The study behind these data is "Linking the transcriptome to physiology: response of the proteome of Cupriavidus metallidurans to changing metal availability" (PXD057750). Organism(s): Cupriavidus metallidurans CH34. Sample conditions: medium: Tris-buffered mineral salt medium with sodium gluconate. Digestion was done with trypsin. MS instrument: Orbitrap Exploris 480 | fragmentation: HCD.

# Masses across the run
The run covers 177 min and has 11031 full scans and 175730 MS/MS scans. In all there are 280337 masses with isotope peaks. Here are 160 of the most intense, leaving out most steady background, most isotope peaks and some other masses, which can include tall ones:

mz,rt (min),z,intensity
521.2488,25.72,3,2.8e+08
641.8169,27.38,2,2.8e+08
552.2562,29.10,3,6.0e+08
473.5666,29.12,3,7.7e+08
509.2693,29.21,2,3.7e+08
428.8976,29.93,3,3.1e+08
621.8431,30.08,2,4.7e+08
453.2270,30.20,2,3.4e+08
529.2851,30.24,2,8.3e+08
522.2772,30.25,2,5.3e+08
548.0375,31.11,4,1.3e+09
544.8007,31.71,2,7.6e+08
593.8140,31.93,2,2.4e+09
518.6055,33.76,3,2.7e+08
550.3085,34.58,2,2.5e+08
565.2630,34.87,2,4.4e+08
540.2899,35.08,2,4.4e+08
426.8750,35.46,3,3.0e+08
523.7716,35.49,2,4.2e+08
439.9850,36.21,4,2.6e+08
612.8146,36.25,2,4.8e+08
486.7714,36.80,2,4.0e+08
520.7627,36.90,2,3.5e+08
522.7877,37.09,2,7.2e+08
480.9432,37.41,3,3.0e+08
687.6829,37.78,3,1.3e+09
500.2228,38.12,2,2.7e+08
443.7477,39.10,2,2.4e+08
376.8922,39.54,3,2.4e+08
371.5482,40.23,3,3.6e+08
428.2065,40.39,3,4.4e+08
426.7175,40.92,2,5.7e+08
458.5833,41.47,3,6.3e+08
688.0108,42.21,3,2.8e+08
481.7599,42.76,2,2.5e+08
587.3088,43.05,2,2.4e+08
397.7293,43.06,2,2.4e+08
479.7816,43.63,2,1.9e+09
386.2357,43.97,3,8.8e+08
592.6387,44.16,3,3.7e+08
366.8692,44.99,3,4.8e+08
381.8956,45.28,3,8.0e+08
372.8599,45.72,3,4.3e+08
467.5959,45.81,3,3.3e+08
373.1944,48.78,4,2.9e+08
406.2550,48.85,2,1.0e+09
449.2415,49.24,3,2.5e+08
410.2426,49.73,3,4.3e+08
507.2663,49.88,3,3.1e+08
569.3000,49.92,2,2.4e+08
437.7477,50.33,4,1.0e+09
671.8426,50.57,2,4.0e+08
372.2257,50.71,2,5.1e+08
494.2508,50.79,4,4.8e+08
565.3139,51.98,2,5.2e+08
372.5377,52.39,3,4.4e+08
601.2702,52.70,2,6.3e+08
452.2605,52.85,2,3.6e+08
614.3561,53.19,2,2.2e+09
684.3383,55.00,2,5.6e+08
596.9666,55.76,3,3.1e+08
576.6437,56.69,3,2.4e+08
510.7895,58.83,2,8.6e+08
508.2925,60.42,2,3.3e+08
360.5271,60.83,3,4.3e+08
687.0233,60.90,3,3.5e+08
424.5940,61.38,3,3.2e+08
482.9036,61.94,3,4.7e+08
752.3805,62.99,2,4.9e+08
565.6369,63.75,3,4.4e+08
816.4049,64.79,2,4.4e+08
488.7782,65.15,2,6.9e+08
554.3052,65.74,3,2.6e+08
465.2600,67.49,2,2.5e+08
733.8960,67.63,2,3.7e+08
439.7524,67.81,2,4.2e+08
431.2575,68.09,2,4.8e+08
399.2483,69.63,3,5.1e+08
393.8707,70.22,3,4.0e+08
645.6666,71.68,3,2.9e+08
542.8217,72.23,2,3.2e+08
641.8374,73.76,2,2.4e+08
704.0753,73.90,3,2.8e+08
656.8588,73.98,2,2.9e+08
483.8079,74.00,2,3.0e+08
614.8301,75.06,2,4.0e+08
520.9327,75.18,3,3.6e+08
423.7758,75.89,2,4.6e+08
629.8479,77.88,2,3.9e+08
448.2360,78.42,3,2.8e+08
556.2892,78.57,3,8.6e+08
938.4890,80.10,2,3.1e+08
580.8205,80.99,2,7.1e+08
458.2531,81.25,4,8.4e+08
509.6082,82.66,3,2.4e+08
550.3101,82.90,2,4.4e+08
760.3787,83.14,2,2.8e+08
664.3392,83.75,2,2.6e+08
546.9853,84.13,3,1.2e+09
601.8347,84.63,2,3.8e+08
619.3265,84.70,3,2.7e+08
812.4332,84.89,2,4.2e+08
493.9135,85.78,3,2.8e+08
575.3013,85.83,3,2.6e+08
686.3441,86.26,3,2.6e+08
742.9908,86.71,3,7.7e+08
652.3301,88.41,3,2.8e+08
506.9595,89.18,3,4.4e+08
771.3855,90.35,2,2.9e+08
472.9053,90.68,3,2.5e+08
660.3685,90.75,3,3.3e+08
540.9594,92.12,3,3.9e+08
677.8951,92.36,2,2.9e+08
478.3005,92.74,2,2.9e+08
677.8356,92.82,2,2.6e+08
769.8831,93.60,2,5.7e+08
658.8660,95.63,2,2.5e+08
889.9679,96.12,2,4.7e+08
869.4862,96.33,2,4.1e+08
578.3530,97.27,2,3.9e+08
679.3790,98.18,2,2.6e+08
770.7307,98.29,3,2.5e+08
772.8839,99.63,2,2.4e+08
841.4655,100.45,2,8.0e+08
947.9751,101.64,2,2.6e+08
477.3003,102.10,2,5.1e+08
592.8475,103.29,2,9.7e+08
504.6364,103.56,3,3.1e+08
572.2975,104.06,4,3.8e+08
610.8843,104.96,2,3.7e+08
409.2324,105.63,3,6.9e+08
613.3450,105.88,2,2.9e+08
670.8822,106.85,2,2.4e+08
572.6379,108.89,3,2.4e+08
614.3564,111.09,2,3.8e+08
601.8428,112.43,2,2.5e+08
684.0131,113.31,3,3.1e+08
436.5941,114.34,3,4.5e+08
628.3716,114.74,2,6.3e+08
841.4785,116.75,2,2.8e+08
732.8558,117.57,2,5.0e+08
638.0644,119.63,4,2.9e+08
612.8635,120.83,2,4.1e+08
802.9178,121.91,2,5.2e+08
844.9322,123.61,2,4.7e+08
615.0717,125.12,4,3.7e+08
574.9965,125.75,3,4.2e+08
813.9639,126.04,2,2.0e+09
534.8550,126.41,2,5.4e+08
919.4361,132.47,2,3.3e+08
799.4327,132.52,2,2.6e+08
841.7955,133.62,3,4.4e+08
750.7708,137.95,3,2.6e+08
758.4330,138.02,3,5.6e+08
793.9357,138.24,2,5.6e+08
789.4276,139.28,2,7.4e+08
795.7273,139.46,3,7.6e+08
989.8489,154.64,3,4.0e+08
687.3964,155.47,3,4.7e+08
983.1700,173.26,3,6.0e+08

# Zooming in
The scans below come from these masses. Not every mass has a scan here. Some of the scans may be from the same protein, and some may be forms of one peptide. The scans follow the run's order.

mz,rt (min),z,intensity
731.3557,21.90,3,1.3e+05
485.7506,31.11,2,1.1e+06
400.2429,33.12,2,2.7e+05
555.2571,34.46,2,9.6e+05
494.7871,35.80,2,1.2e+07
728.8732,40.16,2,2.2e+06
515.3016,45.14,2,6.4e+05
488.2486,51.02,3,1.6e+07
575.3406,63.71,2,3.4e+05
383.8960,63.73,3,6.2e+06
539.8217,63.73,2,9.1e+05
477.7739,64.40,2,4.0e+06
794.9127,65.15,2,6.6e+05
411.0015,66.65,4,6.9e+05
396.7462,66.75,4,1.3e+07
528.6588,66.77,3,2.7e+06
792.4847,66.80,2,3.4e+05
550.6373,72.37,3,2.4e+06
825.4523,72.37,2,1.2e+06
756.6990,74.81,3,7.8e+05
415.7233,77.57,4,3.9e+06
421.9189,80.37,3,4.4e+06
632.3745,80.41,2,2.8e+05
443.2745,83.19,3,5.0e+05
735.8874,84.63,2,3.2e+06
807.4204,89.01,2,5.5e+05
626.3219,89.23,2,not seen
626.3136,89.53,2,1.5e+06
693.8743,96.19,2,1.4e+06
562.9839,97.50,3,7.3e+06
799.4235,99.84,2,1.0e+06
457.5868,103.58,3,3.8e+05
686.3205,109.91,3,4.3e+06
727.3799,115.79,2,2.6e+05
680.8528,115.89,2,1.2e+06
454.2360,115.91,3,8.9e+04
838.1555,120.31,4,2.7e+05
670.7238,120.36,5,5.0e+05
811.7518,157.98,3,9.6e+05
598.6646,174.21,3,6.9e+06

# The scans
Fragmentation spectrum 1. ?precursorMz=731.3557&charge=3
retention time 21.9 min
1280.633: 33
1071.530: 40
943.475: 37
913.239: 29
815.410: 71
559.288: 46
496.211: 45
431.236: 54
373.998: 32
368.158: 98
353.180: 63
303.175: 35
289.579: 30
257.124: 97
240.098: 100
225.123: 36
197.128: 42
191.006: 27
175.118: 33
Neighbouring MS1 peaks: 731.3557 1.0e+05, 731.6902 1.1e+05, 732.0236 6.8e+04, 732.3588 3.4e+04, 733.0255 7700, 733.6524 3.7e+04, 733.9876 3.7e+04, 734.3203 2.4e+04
Assignments:
m/z 175.118: y1
m/z 303.175: y2
m/z 431.236: y3
m/z 559.288: y4
m/z 815.410: y6
m/z 943.475: y7
m/z 1071.530: y8
m/z 225.123: b2
m/z 353.180: b3
m/z 197.128: a2
m/z 257.124: QQ internal
Possible sequences:
1. [Gln->pyro-Glu]-QIQQQQQQQQQQQQQQR (0.99)

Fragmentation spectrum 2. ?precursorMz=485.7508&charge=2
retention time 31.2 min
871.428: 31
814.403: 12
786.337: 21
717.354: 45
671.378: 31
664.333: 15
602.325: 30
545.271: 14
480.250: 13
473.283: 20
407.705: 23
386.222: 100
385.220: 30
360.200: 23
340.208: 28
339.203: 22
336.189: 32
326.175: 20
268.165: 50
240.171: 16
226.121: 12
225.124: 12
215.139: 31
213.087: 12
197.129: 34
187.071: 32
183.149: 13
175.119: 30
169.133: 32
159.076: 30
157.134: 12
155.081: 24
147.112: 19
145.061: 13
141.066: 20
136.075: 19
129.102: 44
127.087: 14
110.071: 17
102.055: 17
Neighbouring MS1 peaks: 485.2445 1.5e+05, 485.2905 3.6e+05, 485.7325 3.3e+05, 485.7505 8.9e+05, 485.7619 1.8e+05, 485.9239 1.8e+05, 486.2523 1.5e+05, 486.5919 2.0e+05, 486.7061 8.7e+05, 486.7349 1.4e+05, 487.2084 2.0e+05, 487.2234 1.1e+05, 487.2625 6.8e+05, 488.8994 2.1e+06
Assignments:
m/z 175.119: y1
m/z 360.200: y3
m/z 473.283: y4
m/z 602.325: y5
m/z 717.354: y6
m/z 814.403: y7
m/z 407.705: y7^2+
m/z 871.428: y8
m/z 664.333: b7-H2O
m/z 129.102: a2
m/z 102.055: imm E
Possible sequences:
1. VGPDELANR (0.99)

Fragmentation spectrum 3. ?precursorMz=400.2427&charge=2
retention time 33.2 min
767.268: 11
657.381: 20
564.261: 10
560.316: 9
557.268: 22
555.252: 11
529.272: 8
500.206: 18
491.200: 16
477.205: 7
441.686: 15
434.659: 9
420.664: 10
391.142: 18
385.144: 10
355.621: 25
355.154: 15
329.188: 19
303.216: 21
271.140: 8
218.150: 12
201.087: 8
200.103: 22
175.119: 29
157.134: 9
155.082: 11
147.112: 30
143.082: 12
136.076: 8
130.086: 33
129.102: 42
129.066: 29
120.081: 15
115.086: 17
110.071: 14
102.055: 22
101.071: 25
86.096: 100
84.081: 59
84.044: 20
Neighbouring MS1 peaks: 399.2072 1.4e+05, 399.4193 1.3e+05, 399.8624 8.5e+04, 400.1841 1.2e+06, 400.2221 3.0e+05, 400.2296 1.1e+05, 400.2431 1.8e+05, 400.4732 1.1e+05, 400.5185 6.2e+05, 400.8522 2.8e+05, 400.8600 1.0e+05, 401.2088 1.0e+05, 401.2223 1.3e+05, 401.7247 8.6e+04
Assignments:
m/z 175.119: y1
m/z 143.082: b2
m/z 200.103: b3
m/z 271.140: b4
m/z 115.086: a2
m/z 86.096: imm L/I
Possible sequences:
1. AAGAALIGR (0.40)

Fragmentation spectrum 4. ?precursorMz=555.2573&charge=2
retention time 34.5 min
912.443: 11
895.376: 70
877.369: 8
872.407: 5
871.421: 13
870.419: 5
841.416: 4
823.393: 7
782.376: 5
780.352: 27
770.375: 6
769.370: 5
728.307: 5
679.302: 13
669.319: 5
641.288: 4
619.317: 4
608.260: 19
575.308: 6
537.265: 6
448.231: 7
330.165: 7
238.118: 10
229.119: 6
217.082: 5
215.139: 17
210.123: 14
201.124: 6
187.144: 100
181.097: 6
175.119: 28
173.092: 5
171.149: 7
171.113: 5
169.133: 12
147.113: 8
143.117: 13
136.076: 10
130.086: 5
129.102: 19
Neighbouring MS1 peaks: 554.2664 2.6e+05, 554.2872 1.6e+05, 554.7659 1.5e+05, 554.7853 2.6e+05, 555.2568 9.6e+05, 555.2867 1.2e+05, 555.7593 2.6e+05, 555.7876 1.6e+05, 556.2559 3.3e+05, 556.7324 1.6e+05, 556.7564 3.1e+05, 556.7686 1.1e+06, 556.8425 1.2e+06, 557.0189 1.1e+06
Assignments:
m/z 175.119: y1
m/z 448.231: y4
m/z 608.260: y5
m/z 679.302: y6
m/z 780.352: y7
m/z 895.376: y8
m/z 215.139: b2
m/z 330.165: b3
m/z 877.369: y8-H2O
m/z 187.144: a2
m/z 173.092: TA internal
m/z 201.124: LD-CO internal
m/z 217.082: DT internal
m/z 229.119: LD internal
Possible sequences:
1. TLDTAC[Carbamidomethyl]AMAR (0.99)

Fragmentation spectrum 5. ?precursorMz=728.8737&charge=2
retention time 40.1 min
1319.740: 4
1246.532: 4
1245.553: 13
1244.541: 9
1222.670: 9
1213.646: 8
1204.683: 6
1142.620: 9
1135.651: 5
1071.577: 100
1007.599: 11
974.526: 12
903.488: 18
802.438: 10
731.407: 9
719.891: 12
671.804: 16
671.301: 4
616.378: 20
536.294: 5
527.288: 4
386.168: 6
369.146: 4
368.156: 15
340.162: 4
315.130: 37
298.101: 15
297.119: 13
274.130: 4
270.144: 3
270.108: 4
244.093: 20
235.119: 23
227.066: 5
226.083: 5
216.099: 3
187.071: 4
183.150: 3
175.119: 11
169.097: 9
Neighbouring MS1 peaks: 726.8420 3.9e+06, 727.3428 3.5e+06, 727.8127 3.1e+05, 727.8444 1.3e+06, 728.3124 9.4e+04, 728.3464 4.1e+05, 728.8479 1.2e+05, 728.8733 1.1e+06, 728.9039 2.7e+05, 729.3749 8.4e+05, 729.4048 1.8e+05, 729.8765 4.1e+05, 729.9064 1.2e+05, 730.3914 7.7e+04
Assignments:
m/z 175.119: y1
m/z 616.378: y6
m/z 731.407: y7
m/z 802.438: y8
m/z 903.488: y9
m/z 974.526: y10
m/z 1071.577: y11
m/z 536.294: y11^2+
m/z 1142.620: y12
m/z 1213.646: y13
m/z 244.093: b2
m/z 315.130: b3
m/z 386.168: b4
m/z 527.288: y11-H2O^2+
m/z 226.083: b2-H2O
m/z 227.066: b2-NH3
m/z 297.119: b3-H2O
m/z 298.101: b3-NH3
m/z 368.156: b4-H2O
m/z 216.099: a2
m/z 169.097: AP internal
m/z 187.071: DA internal
m/z 270.144: PAT internal
Possible sequences:
1. QDAAPATADATVVAR (0.99)

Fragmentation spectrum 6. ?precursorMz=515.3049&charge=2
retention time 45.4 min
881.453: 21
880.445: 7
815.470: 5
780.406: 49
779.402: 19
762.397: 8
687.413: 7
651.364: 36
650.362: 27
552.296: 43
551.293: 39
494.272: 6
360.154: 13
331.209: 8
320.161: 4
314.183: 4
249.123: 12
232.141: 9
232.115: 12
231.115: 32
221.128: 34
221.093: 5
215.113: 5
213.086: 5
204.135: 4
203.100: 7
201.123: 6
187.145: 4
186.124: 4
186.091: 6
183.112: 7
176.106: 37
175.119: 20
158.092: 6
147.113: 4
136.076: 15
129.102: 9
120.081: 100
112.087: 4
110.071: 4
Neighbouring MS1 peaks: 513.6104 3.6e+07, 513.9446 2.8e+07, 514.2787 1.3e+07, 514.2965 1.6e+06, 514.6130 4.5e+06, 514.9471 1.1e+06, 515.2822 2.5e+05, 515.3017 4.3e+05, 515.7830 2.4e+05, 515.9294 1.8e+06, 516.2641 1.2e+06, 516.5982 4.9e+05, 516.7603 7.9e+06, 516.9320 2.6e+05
Assignments:
m/z 175.119: y1
m/z 687.413: y6
m/z 815.470: y7
m/z 158.092: y1-NH3
m/z 187.145: a2
m/z 112.087: imm R-NH3
Possible sequences:
1. LTQGTLQLR (0.65)
Likely also present: FTEVGYVGR (2+, m/z 514.26): y2 232.141, b2 249.123, y3 331.209, y4 494.272, y5 551.293, y6 650.362, y7 779.402

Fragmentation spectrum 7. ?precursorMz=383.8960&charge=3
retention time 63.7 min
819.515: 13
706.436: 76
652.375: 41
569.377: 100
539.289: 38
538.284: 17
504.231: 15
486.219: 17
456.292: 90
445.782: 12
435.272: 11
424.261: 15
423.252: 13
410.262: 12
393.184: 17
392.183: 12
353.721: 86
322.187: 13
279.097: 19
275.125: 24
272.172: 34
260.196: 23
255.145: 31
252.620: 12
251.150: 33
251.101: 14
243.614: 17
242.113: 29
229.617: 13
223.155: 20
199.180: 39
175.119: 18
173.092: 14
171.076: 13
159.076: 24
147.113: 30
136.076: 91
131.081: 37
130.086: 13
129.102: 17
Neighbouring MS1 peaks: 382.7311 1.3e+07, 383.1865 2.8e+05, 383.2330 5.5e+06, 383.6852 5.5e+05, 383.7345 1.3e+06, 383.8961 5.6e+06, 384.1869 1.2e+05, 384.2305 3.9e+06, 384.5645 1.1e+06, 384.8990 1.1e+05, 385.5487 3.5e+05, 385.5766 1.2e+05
Assignments:
m/z 175.119: y1
m/z 272.172: y2
m/z 456.292: y4
m/z 569.377: y5
m/z 706.436: y6
m/z 353.721: y6^2+
m/z 819.515: y7
m/z 410.262: y7^2+
m/z 445.782: y8^2+
m/z 159.076: b2
m/z 255.145: y2-NH3
m/z 242.113: b3-H2O
m/z 131.081: a2
m/z 173.092: TA internal
m/z 223.155: IH-CO internal
m/z 251.150: IH internal
m/z 322.187: AIH internal
m/z 435.272: AIHL internal
Possible sequences:
1. ASTAIHLAIPR (0.99)

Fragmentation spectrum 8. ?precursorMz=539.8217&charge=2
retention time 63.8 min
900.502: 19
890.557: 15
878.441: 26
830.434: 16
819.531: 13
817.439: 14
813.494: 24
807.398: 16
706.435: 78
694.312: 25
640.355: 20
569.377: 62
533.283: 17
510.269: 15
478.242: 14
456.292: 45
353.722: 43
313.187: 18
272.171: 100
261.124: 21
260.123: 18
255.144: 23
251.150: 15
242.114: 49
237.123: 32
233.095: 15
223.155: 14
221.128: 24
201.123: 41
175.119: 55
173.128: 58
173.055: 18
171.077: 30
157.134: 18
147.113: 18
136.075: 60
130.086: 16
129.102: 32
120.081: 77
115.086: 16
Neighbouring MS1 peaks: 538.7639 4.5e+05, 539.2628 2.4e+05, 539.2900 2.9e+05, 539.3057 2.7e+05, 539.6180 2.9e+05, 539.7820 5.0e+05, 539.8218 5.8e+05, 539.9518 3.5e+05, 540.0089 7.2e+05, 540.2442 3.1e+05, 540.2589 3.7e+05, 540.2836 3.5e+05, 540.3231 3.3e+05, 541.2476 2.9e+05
Relative to scan 7, this peptide measures about 71.04 Da lighter. The two peak together, so the shorter may have broken off the longer in the ion source. Recurring here: that scan's y1, y2, y4, y5, y6 and y6^2+.
Assignments:
m/z 175.119: y1
m/z 272.171: y2
m/z 456.292: y4
m/z 569.377: y5
m/z 706.435: y6
m/z 353.722: y6^2+
m/z 890.557: y8
m/z 260.123: b3
m/z 510.269: b5
m/z 255.144: y2-NH3
m/z 171.077: b2-H2O
m/z 242.114: b3-H2O
m/z 223.155: IH-CO internal
m/z 251.150: IH internal
Possible sequences:
1. STAIHLAIPR (0.99)

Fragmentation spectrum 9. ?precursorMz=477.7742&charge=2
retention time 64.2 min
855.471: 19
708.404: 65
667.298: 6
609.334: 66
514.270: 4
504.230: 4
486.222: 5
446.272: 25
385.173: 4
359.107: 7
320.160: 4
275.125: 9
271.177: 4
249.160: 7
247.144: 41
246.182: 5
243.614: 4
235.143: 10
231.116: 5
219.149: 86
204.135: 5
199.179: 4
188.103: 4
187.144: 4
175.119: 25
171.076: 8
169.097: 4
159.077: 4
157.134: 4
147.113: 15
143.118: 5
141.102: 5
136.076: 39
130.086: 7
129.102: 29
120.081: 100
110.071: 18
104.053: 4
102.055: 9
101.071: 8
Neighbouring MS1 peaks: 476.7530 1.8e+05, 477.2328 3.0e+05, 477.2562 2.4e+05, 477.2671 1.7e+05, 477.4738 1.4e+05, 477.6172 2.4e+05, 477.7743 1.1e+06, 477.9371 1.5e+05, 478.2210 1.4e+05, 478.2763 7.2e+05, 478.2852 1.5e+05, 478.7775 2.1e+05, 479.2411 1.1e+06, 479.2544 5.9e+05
Assignments:
m/z 175.119: y1
m/z 446.272: y4
m/z 609.334: y5
m/z 708.404: y6
m/z 855.471: y7
m/z 247.144: b2
m/z 271.177: y2-NH3
m/z 219.149: a2
m/z 159.077: GT internal
m/z 320.160: VYG internal
m/z 120.081: imm F
m/z 136.076: imm Y
Possible sequences:
1. VFVYGTLR (0.99)

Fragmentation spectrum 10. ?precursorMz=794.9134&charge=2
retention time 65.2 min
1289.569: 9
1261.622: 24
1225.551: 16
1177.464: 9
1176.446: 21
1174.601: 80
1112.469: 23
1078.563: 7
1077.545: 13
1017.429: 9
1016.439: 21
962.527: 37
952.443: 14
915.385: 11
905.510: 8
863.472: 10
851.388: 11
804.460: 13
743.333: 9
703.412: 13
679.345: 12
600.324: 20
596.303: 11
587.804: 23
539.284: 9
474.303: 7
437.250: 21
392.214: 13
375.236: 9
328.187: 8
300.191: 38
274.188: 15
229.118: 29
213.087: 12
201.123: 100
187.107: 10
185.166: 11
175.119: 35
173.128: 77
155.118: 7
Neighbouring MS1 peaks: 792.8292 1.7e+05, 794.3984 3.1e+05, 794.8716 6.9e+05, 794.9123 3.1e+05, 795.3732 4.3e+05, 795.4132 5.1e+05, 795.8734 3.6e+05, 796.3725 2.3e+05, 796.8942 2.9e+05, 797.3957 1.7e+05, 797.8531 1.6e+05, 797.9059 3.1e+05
Assignments:
m/z 175.119: y1
m/z 375.236: y3
m/z 474.303: y4
m/z 703.412: y6
m/z 804.460: y7
m/z 905.510: y8
m/z 962.527: y9
m/z 1077.545: y10
m/z 539.284: y10^2+
m/z 1174.601: y11
m/z 587.804: y11^2+
m/z 1261.622: y12
m/z 229.118: b2
m/z 328.187: b3
m/z 201.123: a2
m/z 300.191: a3
m/z 187.107: VS internal
m/z 213.087: PD internal
Possible sequences:
1. LDVSPDGTTTQVSIR (0.99)
Likely also present: TVVLC[Carbamidomethyl]TGDM[Oxidation]GFGSTK (2+, m/z 794.87): y4 392.214, y6 596.303, y9 915.385, y10 1016.439

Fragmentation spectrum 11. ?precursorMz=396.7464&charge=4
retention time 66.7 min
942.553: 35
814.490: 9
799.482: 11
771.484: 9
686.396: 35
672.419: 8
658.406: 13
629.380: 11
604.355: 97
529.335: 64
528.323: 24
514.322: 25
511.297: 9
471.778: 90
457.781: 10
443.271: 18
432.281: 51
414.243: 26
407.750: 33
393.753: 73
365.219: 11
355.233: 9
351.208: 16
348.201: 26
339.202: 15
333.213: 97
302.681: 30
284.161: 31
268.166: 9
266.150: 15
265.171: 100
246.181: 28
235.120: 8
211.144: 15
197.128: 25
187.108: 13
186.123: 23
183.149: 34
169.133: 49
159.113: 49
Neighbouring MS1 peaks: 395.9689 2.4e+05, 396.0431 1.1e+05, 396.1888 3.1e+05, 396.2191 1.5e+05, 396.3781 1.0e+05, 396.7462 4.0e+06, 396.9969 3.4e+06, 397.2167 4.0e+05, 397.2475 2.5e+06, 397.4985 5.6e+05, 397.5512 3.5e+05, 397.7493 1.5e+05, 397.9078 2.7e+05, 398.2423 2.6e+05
Assignments:
m/z 246.181: y2
m/z 333.213: y3
m/z 432.281: y4
m/z 529.335: y5
m/z 265.171: y5^2+
m/z 604.355: b6
m/z 302.681: b6^2+
m/z 351.208: b7^2+
m/z 814.490: b8
m/z 407.750: b8^2+
m/z 443.271: b9^2+
m/z 942.553: b10
m/z 471.778: b10^2+
m/z 528.323: b11^2+
m/z 159.113: VS-CO internal
m/z 169.133: PV-CO internal
m/z 183.149: PL-CO internal
m/z 186.123: GK internal
m/z 187.108: VS internal
m/z 197.128: PV internal
m/z 211.144: PL internal
m/z 235.120: HP internal
m/z 266.150: PVS-H2O internal
m/z 268.166: GLP internal
m/z 284.161: PVS internal
m/z 339.202: PLAG internal
m/z 348.201: PLH internal
m/z 355.233: LAGL internal
m/z 629.380: PLHPLA internal
Possible sequences:
1. AGKPLHPLAGLPVSVK (0.99)

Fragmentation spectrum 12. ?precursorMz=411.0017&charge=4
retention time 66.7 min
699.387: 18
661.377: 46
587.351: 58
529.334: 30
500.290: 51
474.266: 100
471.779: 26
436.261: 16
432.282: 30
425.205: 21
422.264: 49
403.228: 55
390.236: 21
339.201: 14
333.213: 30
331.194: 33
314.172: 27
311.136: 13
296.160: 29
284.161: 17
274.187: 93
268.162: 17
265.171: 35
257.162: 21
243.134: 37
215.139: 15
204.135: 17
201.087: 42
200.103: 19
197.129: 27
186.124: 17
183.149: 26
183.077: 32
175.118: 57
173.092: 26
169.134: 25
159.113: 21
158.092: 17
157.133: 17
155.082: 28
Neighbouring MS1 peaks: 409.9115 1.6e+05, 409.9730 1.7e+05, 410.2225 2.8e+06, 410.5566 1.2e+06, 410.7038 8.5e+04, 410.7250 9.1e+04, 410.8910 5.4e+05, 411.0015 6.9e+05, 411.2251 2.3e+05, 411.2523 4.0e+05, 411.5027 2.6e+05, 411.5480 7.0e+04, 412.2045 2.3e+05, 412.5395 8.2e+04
Assignments:
m/z 333.213: y3
m/z 432.282: y4
m/z 529.334: y5
m/z 265.171: y5^2+
m/z 661.377: b6
m/z 331.194: b6^2+
m/z 436.261: b8^2+
m/z 471.779: b9^2+
m/z 500.290: b10^2+
m/z 284.161: PVS internal
m/z 339.201: PLAG internal
Possible sequences:
1. AGK[Carbamidomethyl]PLHPLAGLPVSVK (0.40)
2. AGKPLH[Carbamidomethyl]PLAGLPVSVK (0.30)
The doubt is over which residue is modified.

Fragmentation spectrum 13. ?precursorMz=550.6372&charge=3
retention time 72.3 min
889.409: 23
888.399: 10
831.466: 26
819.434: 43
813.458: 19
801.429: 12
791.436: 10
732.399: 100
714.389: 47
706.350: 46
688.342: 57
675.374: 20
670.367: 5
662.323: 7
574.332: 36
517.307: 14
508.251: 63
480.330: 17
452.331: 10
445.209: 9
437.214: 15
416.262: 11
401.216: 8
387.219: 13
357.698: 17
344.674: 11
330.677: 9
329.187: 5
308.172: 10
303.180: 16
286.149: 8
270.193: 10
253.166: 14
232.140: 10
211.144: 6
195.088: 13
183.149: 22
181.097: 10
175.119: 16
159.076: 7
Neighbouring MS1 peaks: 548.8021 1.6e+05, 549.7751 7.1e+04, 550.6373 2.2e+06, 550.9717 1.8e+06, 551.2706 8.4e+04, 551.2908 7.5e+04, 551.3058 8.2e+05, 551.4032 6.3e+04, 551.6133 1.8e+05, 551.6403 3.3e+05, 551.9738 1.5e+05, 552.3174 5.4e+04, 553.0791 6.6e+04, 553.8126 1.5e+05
Assignments:
m/z 175.119: y1
m/z 232.140: y2
m/z 303.180: y3
m/z 416.262: y4
m/z 517.307: y5
m/z 574.332: y6
m/z 675.374: y7
m/z 732.399: y8
m/z 831.466: y9
m/z 195.088: b2
m/z 308.172: b3
m/z 437.214: b4
m/z 508.251: b5
m/z 706.350: b7
m/z 819.434: b8
m/z 286.149: y3-NH3
m/z 329.187: y7-H2O^2+
m/z 714.389: y8-H2O
m/z 357.698: y8-H2O^2+
m/z 813.458: y9-H2O
m/z 688.342: b7-H2O
m/z 344.674: b7-H2O^2+
m/z 801.429: b8-H2O
m/z 401.216: b8-H2O^2+
m/z 791.436: a8
m/z 159.076: GT internal
Possible sequences:
1. HGIEAPTLVGTGTIAGR (0.99)

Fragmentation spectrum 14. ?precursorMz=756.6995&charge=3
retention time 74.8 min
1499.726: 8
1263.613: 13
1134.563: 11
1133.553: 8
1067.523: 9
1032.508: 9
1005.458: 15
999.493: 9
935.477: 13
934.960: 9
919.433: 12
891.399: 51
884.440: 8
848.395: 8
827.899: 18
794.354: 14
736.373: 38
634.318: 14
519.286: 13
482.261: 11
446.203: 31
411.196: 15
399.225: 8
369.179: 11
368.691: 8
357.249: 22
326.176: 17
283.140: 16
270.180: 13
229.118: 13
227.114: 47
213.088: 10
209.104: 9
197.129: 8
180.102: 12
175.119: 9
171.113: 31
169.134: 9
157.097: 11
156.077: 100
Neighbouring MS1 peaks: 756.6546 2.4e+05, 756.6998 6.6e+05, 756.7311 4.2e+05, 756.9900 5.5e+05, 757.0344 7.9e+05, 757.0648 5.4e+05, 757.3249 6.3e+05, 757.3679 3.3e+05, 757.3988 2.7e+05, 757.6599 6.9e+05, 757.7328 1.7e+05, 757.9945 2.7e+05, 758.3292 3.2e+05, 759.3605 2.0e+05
Assignments:
m/z 175.119: y1
m/z 519.286: y5
m/z 634.318: y6
m/z 794.354: y7
m/z 891.399: y8
m/z 446.203: y8^2+
m/z 1005.458: y9
m/z 1067.523: b11
m/z 919.433: y17-NH3^2+
m/z 283.140: b4-H2O
m/z 270.180: VGI internal
Possible sequences:
1. SGVGINPHFGTPVNPC[Carbamidomethyl]DSSVAR (0.90)

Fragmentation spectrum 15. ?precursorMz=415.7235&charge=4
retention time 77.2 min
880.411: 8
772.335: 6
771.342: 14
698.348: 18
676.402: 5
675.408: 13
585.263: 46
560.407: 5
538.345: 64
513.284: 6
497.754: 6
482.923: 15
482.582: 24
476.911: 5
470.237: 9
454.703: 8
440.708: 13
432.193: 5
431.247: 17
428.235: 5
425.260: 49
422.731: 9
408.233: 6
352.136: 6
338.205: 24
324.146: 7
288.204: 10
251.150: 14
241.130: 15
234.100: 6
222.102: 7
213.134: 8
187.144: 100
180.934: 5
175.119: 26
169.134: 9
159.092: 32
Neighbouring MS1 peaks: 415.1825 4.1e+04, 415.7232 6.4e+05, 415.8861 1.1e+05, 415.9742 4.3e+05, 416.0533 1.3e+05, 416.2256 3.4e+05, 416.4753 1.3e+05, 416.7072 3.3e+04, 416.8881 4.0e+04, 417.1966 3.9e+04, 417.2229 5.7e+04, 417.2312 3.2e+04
Assignments: no ion series assigned
Possible sequences: not identified

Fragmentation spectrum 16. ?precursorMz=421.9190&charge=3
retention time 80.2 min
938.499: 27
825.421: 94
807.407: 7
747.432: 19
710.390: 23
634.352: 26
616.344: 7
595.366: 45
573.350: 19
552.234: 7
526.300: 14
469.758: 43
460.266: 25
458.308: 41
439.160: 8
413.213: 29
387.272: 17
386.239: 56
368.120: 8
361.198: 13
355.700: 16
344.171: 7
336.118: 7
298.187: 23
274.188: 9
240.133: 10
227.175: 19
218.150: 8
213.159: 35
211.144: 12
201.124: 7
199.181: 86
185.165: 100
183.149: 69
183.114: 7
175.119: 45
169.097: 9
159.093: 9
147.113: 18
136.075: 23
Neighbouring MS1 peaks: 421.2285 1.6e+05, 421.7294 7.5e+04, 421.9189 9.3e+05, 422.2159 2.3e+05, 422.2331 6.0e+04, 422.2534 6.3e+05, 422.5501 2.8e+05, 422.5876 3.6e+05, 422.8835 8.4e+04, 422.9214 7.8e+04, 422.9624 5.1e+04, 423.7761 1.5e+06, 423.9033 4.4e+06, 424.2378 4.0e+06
Assignments:
m/z 175.119: y1
m/z 274.188: y2
m/z 387.272: y3
m/z 458.308: y4
m/z 595.366: y5
m/z 298.187: y5^2+
m/z 710.390: y6
m/z 355.700: y6^2+
m/z 825.421: y7
m/z 413.213: y7^2+
m/z 938.499: y8
m/z 469.758: y8^2+
m/z 526.300: y9^2+
m/z 213.159: b2
m/z 807.407: y7-H2O
m/z 185.165: a2
m/z 199.181: LL-CO internal
m/z 227.175: LL internal
m/z 368.120: DDH internal
m/z 439.160: DDHA internal
Possible sequences:
1. VLLIDDHALVR (0.99)

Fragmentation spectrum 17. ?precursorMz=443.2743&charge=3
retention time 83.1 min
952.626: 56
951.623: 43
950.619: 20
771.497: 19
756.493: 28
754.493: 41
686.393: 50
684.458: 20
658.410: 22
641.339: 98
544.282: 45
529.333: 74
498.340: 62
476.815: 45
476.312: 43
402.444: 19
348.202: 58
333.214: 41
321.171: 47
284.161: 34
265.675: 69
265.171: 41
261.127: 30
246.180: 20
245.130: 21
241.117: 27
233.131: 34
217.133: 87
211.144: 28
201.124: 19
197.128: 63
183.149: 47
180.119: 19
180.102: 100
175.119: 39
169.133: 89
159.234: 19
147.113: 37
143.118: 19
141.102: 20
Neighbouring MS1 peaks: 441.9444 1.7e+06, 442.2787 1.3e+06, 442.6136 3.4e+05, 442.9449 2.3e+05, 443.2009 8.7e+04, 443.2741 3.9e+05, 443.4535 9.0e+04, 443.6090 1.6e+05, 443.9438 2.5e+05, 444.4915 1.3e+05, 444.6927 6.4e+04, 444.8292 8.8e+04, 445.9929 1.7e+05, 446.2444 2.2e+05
Against scan 11, this peptide measures about 256.16 Da lighter. Shared peaks include that scan's y2, y3, y5 and y5^2+. Shifted by that mass: that scan's b6 to 348.202 (b3 here), b10 to 686.393 (b7 here).
Assignments:
m/z 147.113: y1
m/z 246.180: y2
m/z 333.214: y3
m/z 529.333: y5
m/z 265.171: y5^2+
m/z 211.144: b2
m/z 348.202: b3
m/z 686.393: b7
m/z 183.149: a2
m/z 284.161: PVS internal
Possible sequences:
1. PLHPLAGLPVSVK (0.99)

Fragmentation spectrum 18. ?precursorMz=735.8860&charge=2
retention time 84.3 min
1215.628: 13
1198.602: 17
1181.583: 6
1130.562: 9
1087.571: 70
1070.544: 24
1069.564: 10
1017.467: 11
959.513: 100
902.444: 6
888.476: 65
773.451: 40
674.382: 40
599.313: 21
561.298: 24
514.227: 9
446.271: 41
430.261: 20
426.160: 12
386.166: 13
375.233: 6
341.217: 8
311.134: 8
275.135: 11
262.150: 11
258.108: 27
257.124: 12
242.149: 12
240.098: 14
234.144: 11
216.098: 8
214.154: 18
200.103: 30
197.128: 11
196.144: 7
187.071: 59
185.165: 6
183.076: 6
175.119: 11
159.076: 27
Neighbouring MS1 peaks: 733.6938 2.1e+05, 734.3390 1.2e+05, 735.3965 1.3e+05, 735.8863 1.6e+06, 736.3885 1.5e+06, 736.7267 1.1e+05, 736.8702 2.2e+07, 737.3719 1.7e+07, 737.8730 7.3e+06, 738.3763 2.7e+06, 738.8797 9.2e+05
Assignments:
m/z 234.144: y2
m/z 430.261: y4
m/z 902.444: y8
m/z 1017.467: y9
m/z 1130.562: y10
m/z 242.149: b2
m/z 341.217: b3
m/z 214.154: a2
Possible sequences:
1. QLVLDDLDEPVSK (0.90)

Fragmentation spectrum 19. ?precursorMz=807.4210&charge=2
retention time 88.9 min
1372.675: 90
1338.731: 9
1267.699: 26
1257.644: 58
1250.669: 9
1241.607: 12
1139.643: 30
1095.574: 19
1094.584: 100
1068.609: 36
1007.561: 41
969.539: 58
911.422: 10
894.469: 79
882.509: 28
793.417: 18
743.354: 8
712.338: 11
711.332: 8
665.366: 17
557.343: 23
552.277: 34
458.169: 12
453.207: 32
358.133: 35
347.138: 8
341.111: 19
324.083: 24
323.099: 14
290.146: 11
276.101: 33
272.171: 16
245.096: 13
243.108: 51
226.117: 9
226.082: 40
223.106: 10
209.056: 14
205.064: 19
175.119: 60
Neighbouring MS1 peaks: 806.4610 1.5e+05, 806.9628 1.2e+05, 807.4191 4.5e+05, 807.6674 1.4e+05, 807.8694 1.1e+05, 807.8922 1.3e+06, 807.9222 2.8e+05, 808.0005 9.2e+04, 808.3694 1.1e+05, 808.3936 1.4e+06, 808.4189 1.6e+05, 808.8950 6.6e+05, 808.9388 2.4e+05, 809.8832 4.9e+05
Assignments:
m/z 175.119: y1
m/z 272.171: y2
m/z 557.343: y5
m/z 882.509: y8
m/z 969.539: y9
m/z 1068.609: y10
m/z 1139.643: y11
m/z 1267.699: y12
m/z 1338.731: y13
m/z 205.064: b2
m/z 276.101: b3
m/z 347.138: b4
m/z 1241.607: b13
m/z 1250.669: y12-NH3
m/z 458.169: b5-NH3
Possible sequences:
1. GM[Oxidation]AAQAVSPLDALTPR (0.99)
Likely also present: NQDYSLTQIVYDR (2+, m/z 807.89): b2 243.108, y2 290.146, b3 358.133, y3 453.207, y4 552.277, y5 665.366, y6 793.417, y7 894.469, y9 1094.584, y10 1257.644, y11 1372.675

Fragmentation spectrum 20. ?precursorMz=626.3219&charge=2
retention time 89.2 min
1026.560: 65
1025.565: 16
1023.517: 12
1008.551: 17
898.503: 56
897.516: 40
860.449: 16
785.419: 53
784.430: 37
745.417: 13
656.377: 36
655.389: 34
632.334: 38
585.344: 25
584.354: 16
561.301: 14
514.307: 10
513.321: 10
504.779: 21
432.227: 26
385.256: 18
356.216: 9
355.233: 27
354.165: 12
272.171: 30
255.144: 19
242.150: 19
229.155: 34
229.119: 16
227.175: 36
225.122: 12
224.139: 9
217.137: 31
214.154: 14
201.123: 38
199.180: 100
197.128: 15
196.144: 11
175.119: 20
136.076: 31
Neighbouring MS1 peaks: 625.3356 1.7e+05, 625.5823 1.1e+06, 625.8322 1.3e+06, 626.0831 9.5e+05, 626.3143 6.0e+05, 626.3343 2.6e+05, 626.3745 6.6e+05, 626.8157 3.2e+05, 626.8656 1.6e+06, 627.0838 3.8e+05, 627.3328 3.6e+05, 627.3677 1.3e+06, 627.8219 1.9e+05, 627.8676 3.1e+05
Assignments:
m/z 175.119: y1
m/z 561.301: y5
m/z 632.334: y6
m/z 745.417: y7
m/z 860.449: y8
m/z 1023.517: y9
m/z 229.119: b2
m/z 201.123: a2
m/z 136.076: imm Y
Possible sequences:
1. DLYDIAGEVTR (0.90)

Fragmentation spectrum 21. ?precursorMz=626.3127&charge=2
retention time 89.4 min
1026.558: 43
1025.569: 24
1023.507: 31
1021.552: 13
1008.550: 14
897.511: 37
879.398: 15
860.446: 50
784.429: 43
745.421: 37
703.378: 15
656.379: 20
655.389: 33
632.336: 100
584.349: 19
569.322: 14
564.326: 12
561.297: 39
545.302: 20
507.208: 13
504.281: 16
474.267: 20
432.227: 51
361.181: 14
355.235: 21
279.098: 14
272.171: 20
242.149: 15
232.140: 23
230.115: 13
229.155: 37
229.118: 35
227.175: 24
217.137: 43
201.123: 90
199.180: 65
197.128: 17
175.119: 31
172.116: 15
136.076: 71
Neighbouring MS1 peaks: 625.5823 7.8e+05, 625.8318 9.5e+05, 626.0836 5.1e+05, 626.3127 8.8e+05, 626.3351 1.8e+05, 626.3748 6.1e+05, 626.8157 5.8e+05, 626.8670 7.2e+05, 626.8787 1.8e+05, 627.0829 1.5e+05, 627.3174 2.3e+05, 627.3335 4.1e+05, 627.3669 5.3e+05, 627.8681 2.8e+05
Same precursor as scan 20 and at about the same time. The peaks in common include that scan's b2, y1, y5, y6, y7, y8 and y9.
Assignments:
m/z 175.119: y1
m/z 504.281: y4
m/z 561.297: y5
m/z 632.336: y6
m/z 745.421: y7
m/z 860.446: y8
m/z 1023.507: y9
m/z 229.118: b2
m/z 507.208: b4
m/z 201.123: a2
m/z 242.149: IAG internal
m/z 279.098: YD internal
m/z 136.076: imm Y
Possible sequences:
1. DLYDIAGEVTR (0.99)
Likely also present: LIQLEAAQLPR (2+, m/z 626.37): b2 227.175, y2 272.171, b3 355.235, y5 584.349, y6 655.389, y7 784.429, y8 897.511, y9 1025.569

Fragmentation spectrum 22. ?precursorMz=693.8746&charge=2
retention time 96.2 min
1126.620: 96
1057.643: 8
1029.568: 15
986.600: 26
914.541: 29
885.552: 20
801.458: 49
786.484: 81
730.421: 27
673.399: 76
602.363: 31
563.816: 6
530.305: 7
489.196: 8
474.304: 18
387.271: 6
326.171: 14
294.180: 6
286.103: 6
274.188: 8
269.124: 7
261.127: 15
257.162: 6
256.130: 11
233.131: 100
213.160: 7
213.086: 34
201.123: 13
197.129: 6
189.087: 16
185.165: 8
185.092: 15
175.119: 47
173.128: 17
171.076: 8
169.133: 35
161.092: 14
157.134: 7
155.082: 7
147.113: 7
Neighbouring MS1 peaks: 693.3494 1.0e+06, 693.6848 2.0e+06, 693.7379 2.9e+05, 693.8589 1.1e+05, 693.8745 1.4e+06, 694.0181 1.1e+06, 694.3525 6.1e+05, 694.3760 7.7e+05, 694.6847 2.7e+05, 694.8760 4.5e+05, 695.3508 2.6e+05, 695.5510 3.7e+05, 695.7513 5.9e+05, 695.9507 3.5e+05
Assignments:
m/z 175.119: y1
m/z 274.188: y2
m/z 530.305: y5
m/z 730.421: y7
m/z 801.458: y8
m/z 914.541: y9
m/z 1029.568: y10
m/z 1126.620: y11
m/z 563.816: y11^2+
m/z 261.127: b2
m/z 257.162: y2-NH3
m/z 197.129: b2-CH4SO
m/z 294.180: b3-CH4SO
m/z 233.131: a2
m/z 173.128: SL-CO internal
m/z 185.092: PD-CO internal
m/z 201.123: SL internal
m/z 213.086: PD internal
m/z 326.171: LPD internal
Possible sequences:
1. M[Oxidation]LPDIASLNAAVR (0.99)
Likely also present: TSDNAGDGTTTATVLAQSIVR (3+, m/z 693.35): b2 189.087, y3 387.271, y4 474.304, b5 489.196, y5 602.363, y6 673.399, y7 786.484, y8 885.552, y9 986.600, y10 1057.643

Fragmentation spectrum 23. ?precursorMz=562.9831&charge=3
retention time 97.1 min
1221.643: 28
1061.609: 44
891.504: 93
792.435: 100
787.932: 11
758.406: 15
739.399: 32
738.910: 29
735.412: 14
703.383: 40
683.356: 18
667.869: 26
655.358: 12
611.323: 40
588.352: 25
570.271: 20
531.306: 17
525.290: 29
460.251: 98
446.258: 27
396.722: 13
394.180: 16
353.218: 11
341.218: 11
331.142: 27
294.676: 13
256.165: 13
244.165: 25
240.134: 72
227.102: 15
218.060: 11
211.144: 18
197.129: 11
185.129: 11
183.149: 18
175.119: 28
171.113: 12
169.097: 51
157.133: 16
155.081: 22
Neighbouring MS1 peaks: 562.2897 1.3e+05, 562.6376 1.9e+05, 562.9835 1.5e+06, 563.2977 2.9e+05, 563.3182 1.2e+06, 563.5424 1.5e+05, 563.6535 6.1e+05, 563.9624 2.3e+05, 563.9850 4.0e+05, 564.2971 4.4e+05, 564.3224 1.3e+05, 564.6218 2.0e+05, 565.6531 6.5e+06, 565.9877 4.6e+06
Assignments:
m/z 175.119: y1
m/z 460.251: y4
m/z 588.352: y5
m/z 294.676: y5^2+
m/z 735.412: y6
m/z 792.435: y7
m/z 396.722: y7^2+
m/z 891.504: y8
m/z 446.258: y8^2+
m/z 1061.609: y10
m/z 531.306: y10^2+
m/z 1221.643: y11
m/z 611.323: y11^2+
m/z 667.869: y12^2+
m/z 703.383: y13^2+
m/z 738.910: y14^2+
m/z 525.290: y15^3+
m/z 211.144: b2
m/z 353.218: b4
m/z 683.356: b7
m/z 183.149: a2
m/z 655.358: a7
m/z 157.133: AL-CO internal
m/z 169.097: PA internal
m/z 171.113: GI internal
m/z 185.129: AL internal
m/z 218.060: C[Carbamidomethyl]G internal
m/z 240.134: PAA internal
m/z 256.165: AAL internal
m/z 331.142: LC[Carbamidomethyl]G internal
m/z 570.271: PAALC[Carbamidomethyl]G internal
Possible sequences:
1. IPAALC[Carbamidomethyl]GIVGFKPTSR (0.99)

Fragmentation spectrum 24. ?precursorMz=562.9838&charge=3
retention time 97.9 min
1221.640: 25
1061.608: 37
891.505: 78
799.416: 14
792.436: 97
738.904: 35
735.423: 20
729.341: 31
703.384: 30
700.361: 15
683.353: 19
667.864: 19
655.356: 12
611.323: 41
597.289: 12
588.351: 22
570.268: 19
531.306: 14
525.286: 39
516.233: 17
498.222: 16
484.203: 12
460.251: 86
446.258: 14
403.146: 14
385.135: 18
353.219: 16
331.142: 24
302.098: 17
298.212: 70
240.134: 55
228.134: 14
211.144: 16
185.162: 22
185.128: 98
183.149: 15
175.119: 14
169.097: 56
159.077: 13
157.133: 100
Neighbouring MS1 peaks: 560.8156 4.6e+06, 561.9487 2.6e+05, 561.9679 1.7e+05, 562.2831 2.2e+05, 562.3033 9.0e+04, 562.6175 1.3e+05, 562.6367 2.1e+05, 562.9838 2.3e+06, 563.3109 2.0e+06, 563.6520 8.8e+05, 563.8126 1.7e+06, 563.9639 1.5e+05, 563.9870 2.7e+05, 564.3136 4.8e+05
The same precursor as scan 23. Recurring here: that scan's y10, y10^2+, y11, y11^2+, y12^2+, y13^2+, y14^2+ and y15^3+.
Assignments:
m/z 175.119: y1
m/z 460.251: y4
m/z 588.351: y5
m/z 792.436: y7
m/z 891.505: y8
m/z 446.258: y8^2+
m/z 1061.608: y10
m/z 531.306: y10^2+
m/z 1221.640: y11
m/z 611.323: y11^2+
m/z 667.864: y12^2+
m/z 703.384: y13^2+
m/z 738.904: y14^2+
m/z 525.286: y15^3+
m/z 211.144: b2
m/z 353.219: b4
m/z 683.353: b7
m/z 183.149: a2
m/z 655.356: a7
m/z 157.133: AL-CO internal
m/z 169.097: PA internal
m/z 185.128: AL internal
m/z 240.134: PAA internal
m/z 331.142: LC[Carbamidomethyl]G internal
m/z 570.268: PAALC[Carbamidomethyl]G internal
Possible sequences:
1. IPAALC[Carbamidomethyl]GIVGFKPTSR (0.99)

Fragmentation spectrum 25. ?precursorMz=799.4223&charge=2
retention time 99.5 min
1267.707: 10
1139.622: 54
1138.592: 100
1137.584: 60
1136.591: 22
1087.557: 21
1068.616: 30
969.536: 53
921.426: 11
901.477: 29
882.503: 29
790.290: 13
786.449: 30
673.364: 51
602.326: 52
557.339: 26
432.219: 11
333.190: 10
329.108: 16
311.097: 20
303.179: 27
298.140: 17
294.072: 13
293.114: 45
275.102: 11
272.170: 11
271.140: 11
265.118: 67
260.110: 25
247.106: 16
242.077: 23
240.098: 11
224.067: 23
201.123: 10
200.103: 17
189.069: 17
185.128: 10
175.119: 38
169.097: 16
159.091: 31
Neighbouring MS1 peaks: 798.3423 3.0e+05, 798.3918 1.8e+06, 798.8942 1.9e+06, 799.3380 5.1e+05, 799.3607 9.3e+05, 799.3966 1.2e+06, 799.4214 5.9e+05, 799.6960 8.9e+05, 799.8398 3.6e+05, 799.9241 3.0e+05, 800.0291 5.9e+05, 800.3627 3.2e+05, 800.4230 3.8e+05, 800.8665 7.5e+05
Relative to scan 19, this peptide measures about 16.00 Da lighter. Shared peaks include that scan's y1, y2, y5, y8, y9, y10, y11 and y12. Moved by the same mass: that scan's b2 to 189.069, b3 to 260.110.
Assignments:
m/z 175.119: y1
m/z 272.170: y2
m/z 557.339: y5
m/z 882.503: y8
m/z 969.536: y9
m/z 1068.616: y10
m/z 1139.622: y11
m/z 1267.707: y12
m/z 189.069: b2
m/z 260.110: b3
m/z 271.140: AAQ internal
Possible sequences:
1. GMAAQAVSPLDALTPR (0.99)
Likely also present: EYVPAESM[Oxidation]EEQWDIAGLEQR (3+, m/z 799.36): b2 293.114, y2 303.179, y3 432.219, y5 602.326, y6 673.364, y7 786.449, y8 901.477, y9 1087.557

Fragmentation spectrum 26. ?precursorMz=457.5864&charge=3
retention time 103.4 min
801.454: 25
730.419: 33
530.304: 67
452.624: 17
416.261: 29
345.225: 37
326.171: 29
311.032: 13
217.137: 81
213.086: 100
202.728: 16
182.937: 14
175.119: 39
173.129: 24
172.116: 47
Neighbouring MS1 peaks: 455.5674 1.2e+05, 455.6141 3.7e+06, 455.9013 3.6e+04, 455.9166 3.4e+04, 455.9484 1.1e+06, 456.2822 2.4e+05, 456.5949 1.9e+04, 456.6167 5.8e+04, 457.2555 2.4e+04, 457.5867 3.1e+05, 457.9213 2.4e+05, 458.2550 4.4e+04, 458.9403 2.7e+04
Relative to scan 22, this peptide measures about 16.00 Da lighter. The peaks in common include scan 22's y1, y5, y7 and y8.
Assignments:
m/z 175.119: y1
m/z 345.225: y3
m/z 416.261: y4
m/z 530.304: y5
m/z 730.419: y7
m/z 801.454: y8
m/z 217.137: a2
m/z 213.086: PD internal
m/z 326.171: LPD internal
Possible sequences:
1. MLPDIASLNAAVR (0.99)

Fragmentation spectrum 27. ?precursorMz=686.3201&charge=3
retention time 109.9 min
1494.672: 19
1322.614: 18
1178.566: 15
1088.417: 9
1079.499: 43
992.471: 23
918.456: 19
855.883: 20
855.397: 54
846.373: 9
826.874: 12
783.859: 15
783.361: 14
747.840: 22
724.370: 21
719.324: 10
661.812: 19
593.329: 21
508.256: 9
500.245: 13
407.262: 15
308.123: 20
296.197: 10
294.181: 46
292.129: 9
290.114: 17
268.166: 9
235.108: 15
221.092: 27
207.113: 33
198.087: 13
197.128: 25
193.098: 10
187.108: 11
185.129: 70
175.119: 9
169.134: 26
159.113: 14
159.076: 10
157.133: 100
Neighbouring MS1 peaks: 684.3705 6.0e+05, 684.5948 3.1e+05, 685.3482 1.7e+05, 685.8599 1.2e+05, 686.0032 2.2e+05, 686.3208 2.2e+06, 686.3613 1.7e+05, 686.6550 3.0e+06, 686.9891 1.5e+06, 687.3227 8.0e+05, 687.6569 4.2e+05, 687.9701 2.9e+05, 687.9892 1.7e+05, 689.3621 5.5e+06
Assignments: no ion series assigned
Possible sequences: unassigned

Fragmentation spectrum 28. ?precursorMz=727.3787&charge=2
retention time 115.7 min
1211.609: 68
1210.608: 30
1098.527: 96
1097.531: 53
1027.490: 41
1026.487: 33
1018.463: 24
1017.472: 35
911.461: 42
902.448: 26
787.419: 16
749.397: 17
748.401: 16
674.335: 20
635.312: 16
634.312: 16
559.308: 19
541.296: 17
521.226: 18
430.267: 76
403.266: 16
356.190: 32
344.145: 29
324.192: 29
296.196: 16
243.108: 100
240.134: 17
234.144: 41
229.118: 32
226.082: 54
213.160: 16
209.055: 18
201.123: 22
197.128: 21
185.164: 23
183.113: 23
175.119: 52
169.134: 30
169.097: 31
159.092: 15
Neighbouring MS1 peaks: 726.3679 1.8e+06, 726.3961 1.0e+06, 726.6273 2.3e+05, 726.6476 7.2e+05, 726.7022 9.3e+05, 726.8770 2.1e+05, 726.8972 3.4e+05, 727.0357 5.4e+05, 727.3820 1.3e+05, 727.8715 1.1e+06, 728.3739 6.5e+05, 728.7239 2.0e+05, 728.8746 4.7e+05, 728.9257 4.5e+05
Compared with scan 18, the neutral mass is about 17.01 Da lighter. Shared peaks include scan 18's y2, y4, y8 and y9.
Assignments:
m/z 234.144: y2
m/z 430.267: y4
m/z 559.308: y5
m/z 674.335: y6
m/z 787.419: y7
m/z 902.448: y8
m/z 1017.472: y9
m/z 324.192: b3
m/z 541.296: y5-H2O
m/z 1211.609: y11-H2O
m/z 197.128: a2
m/z 296.196: a3
m/z 344.145: LDD internal
Possible sequences:
1. [Gln->pyro-Glu]-QLVLDDLDEPVSK (0.90)

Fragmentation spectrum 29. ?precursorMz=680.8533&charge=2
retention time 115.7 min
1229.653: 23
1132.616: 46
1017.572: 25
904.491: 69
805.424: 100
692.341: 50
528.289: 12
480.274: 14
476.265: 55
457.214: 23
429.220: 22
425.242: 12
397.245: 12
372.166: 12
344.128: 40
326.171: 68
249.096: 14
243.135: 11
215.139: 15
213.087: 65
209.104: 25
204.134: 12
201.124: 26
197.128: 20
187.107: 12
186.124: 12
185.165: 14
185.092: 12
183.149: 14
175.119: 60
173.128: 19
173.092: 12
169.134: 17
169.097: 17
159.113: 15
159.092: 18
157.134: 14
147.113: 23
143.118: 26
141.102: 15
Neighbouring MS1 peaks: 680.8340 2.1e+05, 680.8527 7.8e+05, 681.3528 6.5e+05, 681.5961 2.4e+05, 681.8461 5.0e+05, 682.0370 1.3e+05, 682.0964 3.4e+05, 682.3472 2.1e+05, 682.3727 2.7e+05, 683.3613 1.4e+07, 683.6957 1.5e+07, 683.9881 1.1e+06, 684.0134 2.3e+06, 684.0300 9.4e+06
Assignments:
m/z 175.119: y1
m/z 476.265: y4
m/z 692.341: y6
m/z 805.424: y7
m/z 904.491: y8
m/z 1017.572: y9
m/z 1132.616: y10
m/z 1229.653: y11
m/z 344.128: b3
m/z 457.214: b4
m/z 429.220: a4
m/z 185.092: PD-CO internal
m/z 197.128: IT-H2O internal
m/z 213.087: PD internal
m/z 215.139: IT internal
m/z 326.171: PDL internal
m/z 425.242: PDLV internal
Possible sequences:
1. MPDLVITDIGMR (0.99)

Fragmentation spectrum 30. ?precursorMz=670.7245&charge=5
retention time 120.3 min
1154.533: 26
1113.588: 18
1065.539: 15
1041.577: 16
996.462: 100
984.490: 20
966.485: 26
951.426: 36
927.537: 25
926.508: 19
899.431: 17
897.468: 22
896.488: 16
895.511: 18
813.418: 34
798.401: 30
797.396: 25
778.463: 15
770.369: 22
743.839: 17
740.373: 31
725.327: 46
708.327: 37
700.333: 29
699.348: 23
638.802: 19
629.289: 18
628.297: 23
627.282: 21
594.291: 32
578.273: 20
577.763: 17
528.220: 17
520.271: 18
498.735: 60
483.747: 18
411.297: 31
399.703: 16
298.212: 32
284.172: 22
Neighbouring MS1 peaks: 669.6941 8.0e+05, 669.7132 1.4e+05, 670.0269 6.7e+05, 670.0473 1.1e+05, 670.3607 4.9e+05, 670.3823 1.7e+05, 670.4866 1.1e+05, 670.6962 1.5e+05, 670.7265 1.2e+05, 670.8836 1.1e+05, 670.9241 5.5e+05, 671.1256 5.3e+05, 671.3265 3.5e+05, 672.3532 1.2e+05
Assignments:
m/z 520.271: y4
m/z 770.369: y6
m/z 996.462: y8
m/z 498.735: y8^2+
m/z 1154.533: y10
m/z 577.763: y10^2+
m/z 708.327: y13^2+
m/z 743.839: y14^2+
m/z 594.291: b5
m/z 725.327: b6
m/z 951.426: b8
m/z 638.802: b11-H2O^2+
Possible sequences:
1. IEHVDMPELTELASLNAAGGFSAPESYAHHR (0.90)

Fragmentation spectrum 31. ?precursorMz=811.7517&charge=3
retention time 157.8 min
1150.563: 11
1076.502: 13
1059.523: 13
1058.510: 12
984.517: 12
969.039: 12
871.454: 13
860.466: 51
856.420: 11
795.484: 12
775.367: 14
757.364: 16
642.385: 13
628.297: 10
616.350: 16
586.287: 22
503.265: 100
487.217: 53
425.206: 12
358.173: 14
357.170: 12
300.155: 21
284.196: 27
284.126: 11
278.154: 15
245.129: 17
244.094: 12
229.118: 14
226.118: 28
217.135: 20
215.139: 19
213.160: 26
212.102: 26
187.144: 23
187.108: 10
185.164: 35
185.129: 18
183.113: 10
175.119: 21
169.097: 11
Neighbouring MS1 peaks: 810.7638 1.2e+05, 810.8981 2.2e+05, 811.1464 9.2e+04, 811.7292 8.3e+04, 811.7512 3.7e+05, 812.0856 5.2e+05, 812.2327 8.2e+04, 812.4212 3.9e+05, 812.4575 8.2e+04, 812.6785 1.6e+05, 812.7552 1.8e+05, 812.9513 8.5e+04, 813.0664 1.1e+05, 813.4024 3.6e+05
Assignments:
m/z 278.154: y2
m/z 503.265: y4
m/z 616.350: y5
m/z 860.466: y7
m/z 215.139: b2
m/z 775.367: b7
m/z 1076.502: b10
m/z 856.420: b8-H2O
m/z 187.144: a2
m/z 284.196: IAV internal
m/z 300.155: IAD internal
Possible sequences:
1. TLTDC[Carbamidomethyl]IAVDSVIADVPFIPQMK (0.90)

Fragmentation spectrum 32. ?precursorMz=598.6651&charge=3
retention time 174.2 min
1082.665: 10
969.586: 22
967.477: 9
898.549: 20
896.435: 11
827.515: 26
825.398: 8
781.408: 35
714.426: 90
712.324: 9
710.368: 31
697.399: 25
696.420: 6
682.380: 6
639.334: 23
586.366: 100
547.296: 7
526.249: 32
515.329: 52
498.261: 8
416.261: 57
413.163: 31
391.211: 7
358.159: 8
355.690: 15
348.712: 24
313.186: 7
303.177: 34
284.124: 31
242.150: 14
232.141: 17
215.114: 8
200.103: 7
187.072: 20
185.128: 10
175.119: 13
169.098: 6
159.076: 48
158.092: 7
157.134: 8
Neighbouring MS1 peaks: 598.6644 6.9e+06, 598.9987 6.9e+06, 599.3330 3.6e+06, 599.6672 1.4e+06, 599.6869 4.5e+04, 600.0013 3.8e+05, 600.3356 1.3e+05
Assignments:
m/z 175.119: y1
m/z 232.141: y2
m/z 303.177: y3
m/z 416.261: y4
m/z 515.329: y5
m/z 586.366: y6
m/z 714.426: y7
m/z 827.515: y8
m/z 898.549: y9
m/z 969.586: y10
m/z 1082.665: y11
m/z 187.072: b2
m/z 284.124: b3
m/z 825.398: b8
m/z 896.435: b9
m/z 967.477: b10
m/z 158.092: y1-NH3
m/z 215.114: y2-NH3
m/z 697.399: y7-NH3
m/z 159.076: a2
m/z 157.134: LA-CO internal
m/z 169.098: AP internal
m/z 185.128: LA internal
m/z 200.103: QA internal
m/z 242.150: IQ internal
m/z 313.186: AIQ internal
m/z 358.159: DEL internal
m/z 413.163: PADE internal
m/z 526.249: PADEL internal
m/z 639.334: PADELL internal
Possible sequences:
1. DAPADELLAAIQAVLAGR (0.99)

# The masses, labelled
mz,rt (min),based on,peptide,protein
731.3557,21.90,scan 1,[Gln->pyro-Glu]-QIQQQQQQQQQQQQQQR,Branched-chain amino acid ABC transporter substrate-binding protein (Q1LG83)
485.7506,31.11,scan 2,VGPDELANR,Branched-chain amino acid ABC transporter substrate-binding protein (Q1LG83)
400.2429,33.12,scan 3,AAGAALIGR (only a guess),"Amidase (Q1LM74), if the peptide is right"
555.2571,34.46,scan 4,TLDTAC[Carbamidomethyl]AMAR,Amidase (Q1LM74)
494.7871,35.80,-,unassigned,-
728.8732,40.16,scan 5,QDAAPATADATVVAR,Amidase (Q1LM74)
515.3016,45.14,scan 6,LTQGTLQLR (uncertain),"Branched-chain amino acid ABC transporter substrate-binding protein (Q1LG83), if the peptide is right"
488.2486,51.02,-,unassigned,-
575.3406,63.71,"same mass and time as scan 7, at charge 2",ASTAIHLAIPR,Amidase (Q1LM74)
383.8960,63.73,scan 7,ASTAIHLAIPR,Amidase (Q1LM74)
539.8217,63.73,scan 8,STAIHLAIPR,Amidase (Q1LM74)
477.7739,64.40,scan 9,VFVYGTLR,ytfP
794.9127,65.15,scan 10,LDVSPDGTTTQVSIR,Branched-chain amino acid ABC transporter substrate-binding protein (Q1LG83)
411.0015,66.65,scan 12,AGK[Carbamidomethyl]PLHPLAGLPVSVK (only a guess),"Amidase (Q1LM74), if the peptide is right"
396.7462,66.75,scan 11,AGKPLHPLAGLPVSVK,Amidase (Q1LM74)
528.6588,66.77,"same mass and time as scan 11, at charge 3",AGKPLHPLAGLPVSVK,Amidase (Q1LM74)
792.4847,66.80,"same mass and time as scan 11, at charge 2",AGKPLHPLAGLPVSVK,Amidase (Q1LM74)
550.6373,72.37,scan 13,HGIEAPTLVGTGTIAGR,ytfP
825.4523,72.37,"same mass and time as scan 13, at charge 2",HGIEAPTLVGTGTIAGR,ytfP
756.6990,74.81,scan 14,SGVGINPHFGTPVNPC[Carbamidomethyl]DSSVAR,Amidase (Q1LM74)
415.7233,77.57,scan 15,unassigned,-
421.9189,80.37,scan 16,VLLIDDHALVR,"Two component transcriptional regulator, LuxR family (Q1LHC8)"
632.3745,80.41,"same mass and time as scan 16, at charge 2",VLLIDDHALVR,"Two component transcriptional regulator, LuxR family (Q1LHC8)"
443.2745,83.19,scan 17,PLHPLAGLPVSVK,Amidase (Q1LM74)
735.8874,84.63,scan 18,QLVLDDLDEPVSK,Amidase (Q1LM74)
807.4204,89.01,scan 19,GM[Oxidation]AAQAVSPLDALTPR,"Two component transcriptional regulator, LuxR family (Q1LHC8)"
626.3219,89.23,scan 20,DLYDIAGEVTR,Amidase (Q1LM74)
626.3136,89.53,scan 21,DLYDIAGEVTR,Amidase (Q1LM74)
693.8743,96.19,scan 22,M[Oxidation]LPDIASLNAAVR,Amidase (Q1LM74)
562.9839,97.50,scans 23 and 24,IPAALC[Carbamidomethyl]GIVGFKPTSR,Amidase (Q1LM74)
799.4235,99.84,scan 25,GMAAQAVSPLDALTPR,"Two component transcriptional regulator, LuxR family (Q1LHC8)"
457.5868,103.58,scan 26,MLPDIASLNAAVR,Amidase (Q1LM74)
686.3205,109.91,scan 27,unassigned,-
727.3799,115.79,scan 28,[Gln->pyro-Glu]-QLVLDDLDEPVSK,Amidase (Q1LM74)
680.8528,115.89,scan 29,MPDLVITDIGMR,"Two component transcriptional regulator, LuxR family (Q1LHC8)"
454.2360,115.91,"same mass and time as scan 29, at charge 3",MPDLVITDIGMR,"Two component transcriptional regulator, LuxR family (Q1LHC8)"
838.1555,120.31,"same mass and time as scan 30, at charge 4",IEHVDMPELTELASLNAAGGFSAPESYAHHR,Amidase (Q1LM74)
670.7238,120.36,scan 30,IEHVDMPELTELASLNAAGGFSAPESYAHHR,Amidase (Q1LM74)
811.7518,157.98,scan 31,TLTDC[Carbamidomethyl]IAVDSVIADVPFIPQMK,Amidase (Q1LM74)
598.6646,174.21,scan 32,DAPADELLAAIQAVLAGR,"Two component transcriptional regulator, LuxR family (Q1LHC8)"

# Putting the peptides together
- Scans 1, 2 and 10: 3 peptides of Branched-chain amino acid ABC transporter substrate-binding protein (Rmet_3975, Q1LG83). These scans cover residues 175-189, 490-498 and 800-816 of its 835 residues. Scan 6 may belong here too.
- Scans 4, 5, 7, 8, 11, 14, 17, 18, 20, 21, 22, 23, 24, 26, 28, 30 and 31: 13 peptides of Amidase (Rmet_1873, Q1LM74). These scans cover residues 1-13, 60-86, 93-107, 127-148, 180-195, 208-263 and 279-309 of its 450 residues. Scans 3 and 12 may belong here too.
- Scans 9 and 13: 2 peptides of Gamma-glutamylcyclotransferase AIG2-like domain-containing protein (ytfP, Q1LNL0). These scans cover residues 4-11 and 25-41 of its 138 residues.
- Scans 16, 19, 25, 29 and 32: 4 peptides of Two component transcriptional regulator, LuxR family (Rmet_3576, Q1LHC8). These scans cover residues 19-29, 66-77, 124-141 and 151-166 of its 228 residues.